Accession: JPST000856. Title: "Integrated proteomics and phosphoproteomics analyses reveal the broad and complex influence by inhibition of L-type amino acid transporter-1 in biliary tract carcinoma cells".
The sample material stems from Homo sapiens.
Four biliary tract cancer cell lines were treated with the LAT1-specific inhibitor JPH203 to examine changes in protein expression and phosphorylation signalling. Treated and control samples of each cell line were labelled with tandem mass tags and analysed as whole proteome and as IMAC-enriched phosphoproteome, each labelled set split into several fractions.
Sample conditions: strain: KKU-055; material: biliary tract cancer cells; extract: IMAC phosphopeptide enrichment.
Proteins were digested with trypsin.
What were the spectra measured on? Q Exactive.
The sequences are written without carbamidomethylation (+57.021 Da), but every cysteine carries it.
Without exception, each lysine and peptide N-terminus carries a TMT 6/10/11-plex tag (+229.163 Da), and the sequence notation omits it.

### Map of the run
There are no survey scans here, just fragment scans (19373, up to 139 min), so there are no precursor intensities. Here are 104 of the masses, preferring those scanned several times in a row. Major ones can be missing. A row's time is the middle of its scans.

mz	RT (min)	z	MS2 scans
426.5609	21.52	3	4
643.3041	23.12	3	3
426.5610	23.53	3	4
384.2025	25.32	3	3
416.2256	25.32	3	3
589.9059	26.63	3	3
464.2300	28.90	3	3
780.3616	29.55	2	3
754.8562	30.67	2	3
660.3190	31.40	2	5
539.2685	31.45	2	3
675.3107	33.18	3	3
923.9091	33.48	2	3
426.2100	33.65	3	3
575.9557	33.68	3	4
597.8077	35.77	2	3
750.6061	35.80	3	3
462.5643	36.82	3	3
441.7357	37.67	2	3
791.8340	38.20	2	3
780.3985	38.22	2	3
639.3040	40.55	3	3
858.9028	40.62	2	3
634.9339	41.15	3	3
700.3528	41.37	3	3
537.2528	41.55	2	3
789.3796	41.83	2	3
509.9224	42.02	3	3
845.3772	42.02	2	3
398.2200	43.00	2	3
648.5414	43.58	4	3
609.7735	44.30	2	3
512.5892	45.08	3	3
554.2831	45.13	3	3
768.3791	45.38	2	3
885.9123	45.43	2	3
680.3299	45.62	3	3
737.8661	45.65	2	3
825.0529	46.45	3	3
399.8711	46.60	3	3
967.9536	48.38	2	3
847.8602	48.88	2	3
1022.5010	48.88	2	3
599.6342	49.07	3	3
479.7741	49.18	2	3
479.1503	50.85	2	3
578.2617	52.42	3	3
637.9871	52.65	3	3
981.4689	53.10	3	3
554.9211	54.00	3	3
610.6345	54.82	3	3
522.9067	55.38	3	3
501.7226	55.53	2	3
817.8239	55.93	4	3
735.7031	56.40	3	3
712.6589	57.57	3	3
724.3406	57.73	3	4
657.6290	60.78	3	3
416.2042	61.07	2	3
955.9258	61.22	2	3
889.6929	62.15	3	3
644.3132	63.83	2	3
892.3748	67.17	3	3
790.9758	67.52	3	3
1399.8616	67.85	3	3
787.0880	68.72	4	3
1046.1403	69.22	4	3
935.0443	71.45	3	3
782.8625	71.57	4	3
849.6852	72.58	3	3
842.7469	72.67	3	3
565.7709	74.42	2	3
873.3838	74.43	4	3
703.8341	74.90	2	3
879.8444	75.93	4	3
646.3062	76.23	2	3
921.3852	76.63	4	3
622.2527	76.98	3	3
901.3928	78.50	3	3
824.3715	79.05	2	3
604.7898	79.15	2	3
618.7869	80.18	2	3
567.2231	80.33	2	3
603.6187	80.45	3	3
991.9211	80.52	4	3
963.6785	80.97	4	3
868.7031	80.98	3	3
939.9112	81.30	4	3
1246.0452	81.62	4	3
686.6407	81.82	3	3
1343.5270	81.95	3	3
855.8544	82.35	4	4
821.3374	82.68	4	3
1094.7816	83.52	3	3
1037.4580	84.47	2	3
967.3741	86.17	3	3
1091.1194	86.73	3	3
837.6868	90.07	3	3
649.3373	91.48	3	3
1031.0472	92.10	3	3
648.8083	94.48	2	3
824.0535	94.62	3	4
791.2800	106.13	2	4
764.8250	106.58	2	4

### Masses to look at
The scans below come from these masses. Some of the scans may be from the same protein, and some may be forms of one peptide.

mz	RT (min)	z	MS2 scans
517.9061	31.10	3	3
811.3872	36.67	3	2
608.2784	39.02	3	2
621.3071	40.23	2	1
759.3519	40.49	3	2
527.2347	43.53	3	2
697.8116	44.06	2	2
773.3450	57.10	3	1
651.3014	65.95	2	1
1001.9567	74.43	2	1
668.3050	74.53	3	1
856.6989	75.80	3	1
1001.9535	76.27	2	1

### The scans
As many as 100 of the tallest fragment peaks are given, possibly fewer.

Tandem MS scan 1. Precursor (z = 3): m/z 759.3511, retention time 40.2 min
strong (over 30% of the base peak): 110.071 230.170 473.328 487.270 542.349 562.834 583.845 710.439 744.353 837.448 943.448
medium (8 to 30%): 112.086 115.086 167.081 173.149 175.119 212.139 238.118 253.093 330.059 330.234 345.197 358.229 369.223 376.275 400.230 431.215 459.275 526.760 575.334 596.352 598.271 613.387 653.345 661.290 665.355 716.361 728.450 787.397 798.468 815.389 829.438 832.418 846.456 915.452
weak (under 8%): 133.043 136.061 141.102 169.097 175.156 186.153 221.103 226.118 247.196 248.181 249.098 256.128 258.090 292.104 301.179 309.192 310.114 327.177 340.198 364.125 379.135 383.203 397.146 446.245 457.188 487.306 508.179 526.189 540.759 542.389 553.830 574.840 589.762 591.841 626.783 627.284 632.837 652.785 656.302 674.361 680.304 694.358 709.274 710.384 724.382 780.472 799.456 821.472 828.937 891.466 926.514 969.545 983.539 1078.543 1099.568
Ion assignments: 110.071 is H immonium, 473.328 is y2, 230.170 is whole tag, 487.270 is b2, 542.349 is y3-H2O, 943.448 is b6, 744.353 is b4, 710.439 is y5-H2O, 358.229 is b1, 815.389 is b5, 376.275 is y1, 598.271 is b8++, 459.275 is a2, 253.093 is HN(deam) internal, 915.452 is a6, 787.397 is a5, 716.361 is a4, 728.450 is y5, 613.387 is y4-H2O, 661.290 is b10-H3PO4++, 330.234 is a1, 238.118 is PAS-H2O internal, 169.097 is PA internal, 589.762 is b8-NH3++, 540.759 is b7++, 457.188 is PCAQ internal, 983.539 is y8-H3PO4, 141.102 is PA-CO internal, 627.284 is b9++ iso1, 310.114 is HN(deam)G internal, 258.090 is PC internal, 626.783 is b9++, 133.043 is C(cam) immonium, 709.274 is PCAQHN(deam) internal, 256.128 is PAS internal, 926.514 is y7-H3PO4
Sequence: QEPCAQHN(deam)GS(ph)EPASPK - 90%
Source protein: NAD-dependent protein deacylase sirtuin-6 (SIRT6, Q8N6T7)

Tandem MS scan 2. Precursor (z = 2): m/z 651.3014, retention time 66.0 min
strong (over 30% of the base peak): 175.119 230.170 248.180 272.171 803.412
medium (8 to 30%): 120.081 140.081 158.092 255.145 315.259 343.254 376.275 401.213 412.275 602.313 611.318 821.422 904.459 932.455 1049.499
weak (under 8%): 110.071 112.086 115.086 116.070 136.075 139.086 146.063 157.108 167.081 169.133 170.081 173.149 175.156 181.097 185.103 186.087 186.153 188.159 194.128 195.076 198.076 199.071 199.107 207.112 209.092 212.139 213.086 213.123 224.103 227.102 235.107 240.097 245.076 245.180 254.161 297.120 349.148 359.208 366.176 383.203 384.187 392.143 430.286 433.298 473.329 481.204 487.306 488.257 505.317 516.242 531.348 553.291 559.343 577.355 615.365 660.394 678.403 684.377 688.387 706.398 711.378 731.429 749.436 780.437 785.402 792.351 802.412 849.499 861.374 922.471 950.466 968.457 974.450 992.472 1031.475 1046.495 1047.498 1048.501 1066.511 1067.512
Ion assignments: 272.171 is y2, 230.170 is whole tag, 175.119 is y1, 803.412 is b5-H3PO4, 255.145 is y2-NH3, 315.259 is a1, 343.254 is b1, 158.092 is y1-NH3, 401.213 is y3, 412.275 is b2-H3PO4, 602.313 is prec-H3PO4++, 120.081 is F immonium, 932.455 is b6-H3PO4, 559.343 is b3-H3PO4, 383.203 is y3-H2O, 688.387 is b4-H3PO4, 516.242 is y4, 254.161 is y2-H2O, 861.374 is y7-H3PO4, 112.086 is R-NH3 immonium, 227.102 is EP internal, 792.351 is y6, 209.092 is EP-H2O internal, 245.076 is ED internal, 199.107 is EP-CO internal, 384.187 is y3-NH3, 392.143 is FED internal, 157.108 is y1-H2O
Sequence: IS(ph)FEDEPR - 99%
Source protein: Sodium bicarbonate cotransporter 3 (SLC4A7, Q9Y6M7)

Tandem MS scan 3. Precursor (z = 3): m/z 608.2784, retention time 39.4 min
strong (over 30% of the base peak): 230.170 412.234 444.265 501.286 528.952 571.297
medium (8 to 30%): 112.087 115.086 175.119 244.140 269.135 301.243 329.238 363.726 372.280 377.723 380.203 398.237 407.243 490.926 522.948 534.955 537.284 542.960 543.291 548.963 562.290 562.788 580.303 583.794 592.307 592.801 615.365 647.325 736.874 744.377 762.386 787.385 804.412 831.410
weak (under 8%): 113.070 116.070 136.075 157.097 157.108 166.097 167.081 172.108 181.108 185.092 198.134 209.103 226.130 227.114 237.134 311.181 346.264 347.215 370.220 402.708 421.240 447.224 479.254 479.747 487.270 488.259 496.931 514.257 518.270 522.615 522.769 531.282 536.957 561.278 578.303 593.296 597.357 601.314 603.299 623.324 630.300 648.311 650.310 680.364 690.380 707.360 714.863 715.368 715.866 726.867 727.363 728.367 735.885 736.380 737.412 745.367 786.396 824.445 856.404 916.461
Ion assignments: 444.265 is b2, 501.286 is b3, 412.234 is b6-H3PO4++, 230.170 is whole tag, 377.723 is b5++, 112.087 is R-NH3 immonium, 329.238 is b1, 244.140 is y2-H3PO4, 175.119 is y1, 301.243 is a1, 804.412 is y7-H3PO4, 136.075 is Y immonium, 402.708 is y7-H3PO4++, 311.181 is GPR internal, 157.108 is y1-H2O, 737.412 is b5-NH3, 561.278 is PSYGR internal, 707.360 is y6-H3PO4
Sequence: VDGPRS(ph)PSYGRS(ph)R - 95%
Source protein: Serine/arginine-rich splicing factor 1 (SRSF1, Q07955)

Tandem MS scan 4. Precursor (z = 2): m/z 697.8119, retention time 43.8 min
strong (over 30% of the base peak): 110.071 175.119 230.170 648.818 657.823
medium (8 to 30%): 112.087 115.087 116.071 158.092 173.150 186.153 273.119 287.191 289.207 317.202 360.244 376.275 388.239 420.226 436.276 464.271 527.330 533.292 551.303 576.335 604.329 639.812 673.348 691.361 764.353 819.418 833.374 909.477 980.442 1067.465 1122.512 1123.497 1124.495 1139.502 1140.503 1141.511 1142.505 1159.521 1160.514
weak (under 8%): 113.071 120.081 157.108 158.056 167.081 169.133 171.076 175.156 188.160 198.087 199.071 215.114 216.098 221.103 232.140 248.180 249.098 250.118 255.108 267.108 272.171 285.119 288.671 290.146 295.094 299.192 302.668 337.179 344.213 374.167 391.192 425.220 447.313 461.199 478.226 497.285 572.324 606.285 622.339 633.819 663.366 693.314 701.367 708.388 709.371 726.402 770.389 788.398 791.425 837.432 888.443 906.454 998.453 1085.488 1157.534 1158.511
Ion assignments: 175.119 is y1, 230.170 is whole tag, 648.818 is prec-H3PO4++, 317.202 is b1, 604.329 is b4-H3PO4, 158.092 is y1-NH3, 533.292 is b3-H3PO4, 691.361 is b5-H3PO4, 289.207 is a1, 112.087 is R-NH3 immonium, 273.119 is y2-NH3, 436.276 is a2, 819.418 is b6-H3PO4, 764.353 is y7, 980.442 is y9-H3PO4, 833.374 is y8-H3PO4, 464.271 is b2, 478.226 is y4, 120.081 is F immonium, 693.314 is y6, 374.167 is y3-NH3, 461.199 is y4-NH3, 290.146 is y2, 606.285 is y5, 157.108 is y1-H2O, 906.454 is b7-H3PO4, 391.192 is y3
Sequence: SFS(ph)ASQSTDR - 85%; alternatively SFSAS(ph)QSTDR - 10%
The doubt is over which residue is modified.
Source protein: Zinc finger and BTB domain-containing protein 21 (ZBTB21, Q9ULJ3)

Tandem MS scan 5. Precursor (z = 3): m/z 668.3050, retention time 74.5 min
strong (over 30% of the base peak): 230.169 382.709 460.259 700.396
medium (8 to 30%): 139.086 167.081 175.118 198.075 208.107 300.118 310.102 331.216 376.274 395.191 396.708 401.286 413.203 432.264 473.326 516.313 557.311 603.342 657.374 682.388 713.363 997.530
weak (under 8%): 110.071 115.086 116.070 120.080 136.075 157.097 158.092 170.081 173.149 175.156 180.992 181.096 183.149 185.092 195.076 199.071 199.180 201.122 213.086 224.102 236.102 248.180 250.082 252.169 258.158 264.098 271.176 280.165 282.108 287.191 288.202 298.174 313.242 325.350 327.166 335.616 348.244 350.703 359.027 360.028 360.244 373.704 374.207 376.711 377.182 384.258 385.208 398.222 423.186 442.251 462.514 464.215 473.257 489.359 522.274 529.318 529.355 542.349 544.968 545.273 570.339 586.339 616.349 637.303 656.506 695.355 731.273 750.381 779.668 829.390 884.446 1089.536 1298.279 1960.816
Ion assignments: 460.259 is b2, 700.396 is y6, 230.169 is whole tag, 401.286 is y3, 175.118 is y1, 713.363 is b5-H3PO4, 331.216 is b1, 557.311 is b3, 432.264 is a2, 603.342 is y5, 300.118 is DPS internal, 413.203 is PSDI internal, 516.313 is y4, 682.388 is y6-H2O, 167.081 is PS-H2O internal, 997.530 is y9-H3PO4, 884.446 is y8-H3PO4, 442.251 is b2-H2O, 271.176 is y2-NH3, 157.097 is PS-CO internal, 288.202 is y2, 282.108 is DPS-H2O internal, 185.092 is PS internal, 529.318 is a3, 158.092 is y1-NH3, 384.258 is y3-NH3, 350.703 is y6++, 213.086 is DP internal
Sequence: TEPSS(ph)PLS(ph)DPSDIIR - 80%; alternatively TEPS(ph)SPLS(ph)DPSDIIR - 15%
The doubt is over which residue is modified.
Source protein: Zinc finger and BTB domain-containing protein 21 (ZBTB21, Q9ULJ3)

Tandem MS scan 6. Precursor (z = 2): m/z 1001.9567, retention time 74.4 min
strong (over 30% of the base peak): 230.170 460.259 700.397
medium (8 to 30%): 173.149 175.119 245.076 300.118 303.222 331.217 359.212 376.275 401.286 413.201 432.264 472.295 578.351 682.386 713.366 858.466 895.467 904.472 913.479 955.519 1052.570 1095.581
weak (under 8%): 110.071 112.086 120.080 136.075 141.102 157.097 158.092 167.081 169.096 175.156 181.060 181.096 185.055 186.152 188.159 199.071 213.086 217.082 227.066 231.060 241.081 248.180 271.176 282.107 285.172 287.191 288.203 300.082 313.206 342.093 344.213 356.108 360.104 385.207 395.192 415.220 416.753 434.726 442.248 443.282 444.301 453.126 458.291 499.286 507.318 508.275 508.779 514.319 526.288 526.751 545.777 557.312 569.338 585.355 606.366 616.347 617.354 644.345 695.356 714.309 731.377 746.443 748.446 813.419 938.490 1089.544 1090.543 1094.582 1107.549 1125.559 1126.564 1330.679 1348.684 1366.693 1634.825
Ion assignments: 700.397 is y6, 230.170 is whole tag, 460.259 is b2, 175.119 is y1, 401.286 is y3, 331.217 is b1, 713.366 is b5-H3PO4, 432.264 is a2, 300.118 is DPS internal, 303.222 is a1, 413.201 is PSDI internal, 682.386 is y6-H2O, 1094.582 is y10-H3PO4, 644.345 is b4, 271.176 is y2-NH3, 557.312 is b3, 288.203 is y2, 112.086 is R-NH3 immonium, 282.107 is DPS-H2O internal, 526.288 is PSDII internal, 616.347 is a4, 158.092 is y1-NH3, 442.248 is b2-H2O, 499.286 is y4-NH3
Sequence: TEPSS(ph)PLS(ph)DPSDIIR - 90%; alternatively TEPSS(ph)PLSDPS(ph)DIIR - 5%
The doubt is over which residue is modified.
Source protein: Zinc finger and BTB domain-containing protein 21 (ZBTB21, Q9ULJ3)

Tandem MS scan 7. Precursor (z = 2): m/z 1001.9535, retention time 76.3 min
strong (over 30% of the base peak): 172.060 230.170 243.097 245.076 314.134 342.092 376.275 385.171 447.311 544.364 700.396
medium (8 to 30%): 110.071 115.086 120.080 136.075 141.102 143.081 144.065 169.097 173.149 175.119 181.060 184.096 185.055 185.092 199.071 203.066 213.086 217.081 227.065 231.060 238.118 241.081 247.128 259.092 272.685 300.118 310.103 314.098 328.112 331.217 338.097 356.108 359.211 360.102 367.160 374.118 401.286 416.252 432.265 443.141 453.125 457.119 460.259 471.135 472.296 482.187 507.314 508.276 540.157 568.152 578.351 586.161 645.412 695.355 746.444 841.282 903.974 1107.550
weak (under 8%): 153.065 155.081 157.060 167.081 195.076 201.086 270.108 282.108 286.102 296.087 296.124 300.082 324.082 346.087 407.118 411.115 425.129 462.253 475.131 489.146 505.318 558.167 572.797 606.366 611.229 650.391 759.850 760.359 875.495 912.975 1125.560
Same precursor as scan 6, but 2 min later. A modification may sit on another residue here, which would move the fragments between the two sites. Recurring here: scan 6's b1, b2, y1, y3 and y6.
Ion assignments: 230.170 is whole tag, 700.396 is y6, 460.259 is b2, 508.276 is y9++, 175.119 is y1, 401.286 is y3, 331.217 is b1, 432.265 is a2
Sequence: TEPS(ph)S(ph)PLSDPSDIIR - 60%; alternatively TEPSS(ph)PLS(ph)DPSDIIR - 20%; alternatively TEPS(ph)SPLS(ph)DPSDIIR - 5%
The doubt is over which residue is modified.
Source protein: Zinc finger and BTB domain-containing protein 21 (ZBTB21, Q9ULJ3)

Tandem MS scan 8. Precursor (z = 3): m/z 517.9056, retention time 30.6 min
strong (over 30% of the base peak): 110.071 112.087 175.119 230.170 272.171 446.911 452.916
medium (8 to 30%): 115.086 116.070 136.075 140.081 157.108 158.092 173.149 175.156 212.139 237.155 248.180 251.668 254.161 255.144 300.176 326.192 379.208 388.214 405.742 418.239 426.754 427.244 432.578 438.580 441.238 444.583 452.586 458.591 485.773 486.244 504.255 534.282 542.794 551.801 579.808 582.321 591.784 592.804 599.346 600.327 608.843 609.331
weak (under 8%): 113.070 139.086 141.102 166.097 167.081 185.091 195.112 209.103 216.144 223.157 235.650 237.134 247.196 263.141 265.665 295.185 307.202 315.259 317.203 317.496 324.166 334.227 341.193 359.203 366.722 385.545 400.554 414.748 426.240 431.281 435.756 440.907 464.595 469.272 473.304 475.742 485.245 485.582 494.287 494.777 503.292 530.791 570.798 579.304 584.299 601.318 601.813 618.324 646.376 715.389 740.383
Ion assignments: 272.171 is y2, 175.119 is y1, 112.087 is R-NH3 immonium, 230.170 is whole tag, 300.176 is b4-H3PO4++, 379.208 is y6-H3PO4++, 158.092 is y1-NH3, 599.346 is b4-H3PO4, 504.255 is y4-H3PO4, 255.144 is y2-NH3, 254.161 is y2-H2O, 237.155 is b2++, 426.754 is b6-H3PO4++, 136.075 is Y immonium, 157.108 is y1-H2O, 591.784 is b8-H3PO4++, 485.582 is prec-H3PO4+++ iso1, 485.245 is prec-H3PO4+++, 341.193 is y3-H3PO4, 473.304 is b2, 265.665 is b3++, 475.742 is b6++, 317.203 is b1
Sequence: SRGS(ph)PRYS(ph)PR - 99%
Source protein: Serine/arginine-rich splicing factor 1 (SRSF1, Q07955)

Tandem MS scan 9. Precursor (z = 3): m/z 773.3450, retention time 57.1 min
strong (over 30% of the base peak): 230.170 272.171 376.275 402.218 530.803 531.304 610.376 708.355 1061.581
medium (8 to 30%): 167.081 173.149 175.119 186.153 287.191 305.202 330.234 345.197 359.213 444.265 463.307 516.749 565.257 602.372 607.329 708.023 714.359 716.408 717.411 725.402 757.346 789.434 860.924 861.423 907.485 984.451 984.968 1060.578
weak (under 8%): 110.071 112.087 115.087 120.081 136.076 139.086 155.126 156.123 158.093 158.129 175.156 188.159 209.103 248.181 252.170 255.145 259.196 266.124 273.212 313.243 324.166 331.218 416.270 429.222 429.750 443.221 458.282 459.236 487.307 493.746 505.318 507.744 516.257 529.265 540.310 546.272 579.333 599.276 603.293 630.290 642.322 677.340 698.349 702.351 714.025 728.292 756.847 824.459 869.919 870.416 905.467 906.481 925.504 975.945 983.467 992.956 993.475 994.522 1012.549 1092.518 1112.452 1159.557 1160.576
Ion assignments: 230.170 is whole tag, 402.218 is b2, 610.376 is y3, 376.275 is y1, 463.307 is y2, 725.402 is y4, 287.191 is b1, 443.221 is b8-H3PO4++, 507.744 is b9-H3PO4++, 120.081 is F immonium, 112.087 is R-NH3 immonium, 1112.452 is b9, 259.196 is a1, 459.236 is b3, 1092.518 is y7
Sequence: GN(deam)GS(ph)GGSRENS(ph)TVDFSK - 80%
Source protein: Sodium bicarbonate cotransporter 3 (SLC4A7, Q9Y6M7), if the peptide is right

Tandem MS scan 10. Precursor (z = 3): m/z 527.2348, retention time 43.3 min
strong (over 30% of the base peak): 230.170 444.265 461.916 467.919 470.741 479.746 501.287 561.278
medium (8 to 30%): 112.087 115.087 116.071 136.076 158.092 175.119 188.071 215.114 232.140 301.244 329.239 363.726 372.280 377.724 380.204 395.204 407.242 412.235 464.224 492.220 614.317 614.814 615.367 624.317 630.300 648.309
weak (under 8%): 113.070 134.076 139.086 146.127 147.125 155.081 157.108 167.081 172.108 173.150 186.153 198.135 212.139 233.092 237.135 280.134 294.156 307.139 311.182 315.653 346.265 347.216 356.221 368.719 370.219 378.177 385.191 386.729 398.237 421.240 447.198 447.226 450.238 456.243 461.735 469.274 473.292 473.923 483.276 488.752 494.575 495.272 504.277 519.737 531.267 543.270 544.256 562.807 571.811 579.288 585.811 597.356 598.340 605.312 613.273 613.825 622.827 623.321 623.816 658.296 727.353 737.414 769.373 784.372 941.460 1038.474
Against scan 3, this peptide measures about 243.13 Da lighter. Recurring here: scan 3's b1, b2, b3, b5++ and y1.
Ion assignments: 444.265 is b2, 561.278 is y5-H3PO4, 501.287 is b3, 230.170 is whole tag, 175.119 is y1, 158.092 is y1-NH3, 112.087 is R-NH3 immonium, 412.235 is b6-H3PO4++, 377.724 is b5++, 329.239 is b1, 301.244 is a1, 395.204 is y3, 464.224 is y4-H3PO4, 215.114 is y2-NH3, 136.076 is Y immonium, 232.140 is y2, 311.182 is GPR internal, 544.256 is b8-H3PO4++, 737.414 is b5-NH3, 368.719 is b5-H2O++, 157.108 is y1-H2O, 483.276 is b3-H2O, 494.575 is prec-H3PO4+++, 598.340 is b4, 378.177 is y3-NH3, 473.292 is a3
Sequence: VDGPRS(ph)PS(ph)YGR - 99%
Source protein: Serine/arginine-rich splicing factor 1 (SRSF1, Q07955)

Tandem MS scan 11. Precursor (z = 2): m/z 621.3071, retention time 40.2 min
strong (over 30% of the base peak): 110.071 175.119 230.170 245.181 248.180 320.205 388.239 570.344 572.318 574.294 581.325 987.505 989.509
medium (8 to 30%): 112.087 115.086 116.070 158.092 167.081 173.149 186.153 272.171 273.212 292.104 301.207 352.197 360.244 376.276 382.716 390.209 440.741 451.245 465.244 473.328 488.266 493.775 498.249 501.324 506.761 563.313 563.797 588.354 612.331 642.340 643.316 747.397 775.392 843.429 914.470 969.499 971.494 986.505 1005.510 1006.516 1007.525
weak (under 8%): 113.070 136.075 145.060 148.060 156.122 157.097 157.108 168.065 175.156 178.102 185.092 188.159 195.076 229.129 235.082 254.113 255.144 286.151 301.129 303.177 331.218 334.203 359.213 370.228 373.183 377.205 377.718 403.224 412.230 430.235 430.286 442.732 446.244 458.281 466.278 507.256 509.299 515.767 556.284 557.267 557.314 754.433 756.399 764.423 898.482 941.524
Ion assignments: 230.170 is whole tag, 572.318 is prec-H3PO4++, 175.119 is y1, 574.294 is y6, 570.344 is b4-H3PO4, 388.239 is b2, 301.207 is b1, 273.212 is a1, 158.092 is y1-NH3, 112.087 is R-NH3 immonium, 843.429 is y9-H3PO4, 473.328 is a3, 501.324 is b3, 360.244 is a2, 390.209 is y4, 643.316 is y7-H3PO4, 557.267 is y6-NH3, 303.177 is y3, 286.151 is y3-NH3, 157.108 is y1-H2O, 898.482 is b8-H3PO4, 756.399 is y8-H3PO4, 373.183 is y4-NH3, 370.228 is b2-H2O, 229.129 is y2-NH3, 556.284 is y6-H2O, 754.433 is b6-H3PO4
Sequence: ASIS(ph)PSSGAR - 98%
Source protein: Zinc finger protein 101 (ZNF101, Q8IZC7)

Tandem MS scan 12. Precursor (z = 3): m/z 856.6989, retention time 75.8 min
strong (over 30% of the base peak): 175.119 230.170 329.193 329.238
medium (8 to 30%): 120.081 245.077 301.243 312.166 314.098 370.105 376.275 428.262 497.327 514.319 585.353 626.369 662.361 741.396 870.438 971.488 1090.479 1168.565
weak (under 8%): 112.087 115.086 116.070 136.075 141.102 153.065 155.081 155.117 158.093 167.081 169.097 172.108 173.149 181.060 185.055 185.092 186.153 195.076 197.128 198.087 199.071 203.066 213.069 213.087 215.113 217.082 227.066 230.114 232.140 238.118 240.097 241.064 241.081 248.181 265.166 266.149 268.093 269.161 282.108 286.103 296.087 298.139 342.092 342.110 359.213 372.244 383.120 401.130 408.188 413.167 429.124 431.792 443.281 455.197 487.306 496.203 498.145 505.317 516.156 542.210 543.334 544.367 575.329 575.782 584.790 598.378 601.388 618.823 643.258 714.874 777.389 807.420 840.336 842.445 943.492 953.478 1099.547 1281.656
Ion assignments: none
Sequence: no confident match

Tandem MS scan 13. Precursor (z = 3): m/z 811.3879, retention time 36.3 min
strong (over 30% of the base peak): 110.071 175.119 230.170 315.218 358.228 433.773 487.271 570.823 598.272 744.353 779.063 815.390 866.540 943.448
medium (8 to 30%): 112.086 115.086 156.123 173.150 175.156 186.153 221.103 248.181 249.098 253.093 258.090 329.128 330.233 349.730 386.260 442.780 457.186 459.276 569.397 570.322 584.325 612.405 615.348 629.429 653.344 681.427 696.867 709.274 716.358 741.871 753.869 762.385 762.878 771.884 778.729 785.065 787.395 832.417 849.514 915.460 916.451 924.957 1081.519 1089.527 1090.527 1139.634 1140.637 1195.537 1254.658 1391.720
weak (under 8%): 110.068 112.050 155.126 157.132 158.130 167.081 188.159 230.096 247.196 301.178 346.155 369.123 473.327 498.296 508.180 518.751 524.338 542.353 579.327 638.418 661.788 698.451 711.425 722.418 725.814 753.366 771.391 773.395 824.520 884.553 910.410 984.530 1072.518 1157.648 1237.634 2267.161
Compared with scan 1, this peptide measures about 156.11 Da heavier. The peaks in common include scan 1's b1, b2, b4, b5, b6 and b8++. Shifted by that mass: scan 1's y2 to 629.429 (y3 here), y5 to 884.553 (y6 here).
Ion assignments: 230.170 is whole tag, 487.271 is b2, 110.071 is H immonium, 358.228 is b1, 433.773 is y6-H2O++, 943.448 is b6, 866.540 is y6-H2O, 175.119 is y1, 315.218 is y3++, 744.353 is b4, 570.823 is y9-H3PO4++ iso1, 598.272 is b8++, 815.390 is b5, 459.276 is a2, 629.429 is y3, 570.322 is y9-H3PO4++, 330.233 is a1, 1140.637 is y9-H3PO4 iso1, 787.395 is a5, 1139.634 is y9-H3PO4, 915.460 is a6, 253.093 is HN(deam) internal, 1195.537 is b8, 716.358 is a4, 584.325 is b3, 1254.658 is y10-H3PO4, 112.086 is R-NH3 immonium, 442.780 is y6++, 329.128 is PCA internal, 709.274 is PCAQHN(deam) internal, 612.405 is y3-NH3, 349.730 is y4-H2O++, 457.186 is PCAQ internal, 778.729 is prec-H3PO4+++, 258.090 is PC internal, 1391.720 is y11-H3PO4, 698.451 is y4-H2O, 725.814 is b11-H3PO4++, 884.553 is y6, 498.296 is y7-H2O++, 524.338 is SPK-H2O internal, 542.353 is SPK internal, 230.096 is PC-CO internal
Sequence: QEPCAQHN(deam)GS(ph)EPASPKR - 90%
Source protein: NAD-dependent protein deacylase sirtuin-6 (SIRT6, Q8N6T7)

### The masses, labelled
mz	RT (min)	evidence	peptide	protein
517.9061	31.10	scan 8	SRGS(ph)PRYS(ph)PR	SRSF1
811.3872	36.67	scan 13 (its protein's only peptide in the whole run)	QEPCAQHN(deam)GS(ph)EPASPKR	SIRT6 (rests on one peptide)
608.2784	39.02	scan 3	VDGPRS(ph)PSYGRS(ph)R	SRSF1
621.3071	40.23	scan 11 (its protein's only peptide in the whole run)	ASIS(ph)PSSGAR	ZNF101 (rests on one peptide)
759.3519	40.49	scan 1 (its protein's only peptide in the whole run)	QEPCAQHN(deam)GS(ph)EPASPK	SIRT6 (rests on one peptide)
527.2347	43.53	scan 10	VDGPRS(ph)PS(ph)YGR	SRSF1
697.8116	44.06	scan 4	SFS(ph)ASQSTDR (site uncertain)	ZBTB21
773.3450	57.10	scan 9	GN(deam)GS(ph)GGSRENS(ph)TVDFSK (uncertain)	SLC4A7, if the peptide is right
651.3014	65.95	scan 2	IS(ph)FEDEPR	SLC4A7
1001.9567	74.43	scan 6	TEPSS(ph)PLS(ph)DPSDIIR (site uncertain)	ZBTB21
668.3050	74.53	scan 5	TEPSS(ph)PLS(ph)DPSDIIR (site uncertain)	ZBTB21
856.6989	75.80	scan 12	unknown	-
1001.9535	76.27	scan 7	TEPS(ph)S(ph)PLSDPSDIIR (site uncertain)	ZBTB21

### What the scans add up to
- Scans 1 and 13: 2 peptides of NAD-dependent protein deacylase sirtuin-6 (SIRT6, Q8N6T7). These scans cover residues 317-333 of its 355 residues.
- Scans 3, 8 and 10: 3 peptides of Serine/arginine-rich splicing factor 1 (SRSF1, Q07955). These scans cover residues 194-206 and 231-240 of its 248 residues.
- Scans 4, 5, 6 and 7: 2 peptides of Zinc finger and BTB domain-containing protein 21 (ZBTB21, Q9ULJ3). These scans cover residues 409-418 and 431-445 of its 1066 residues.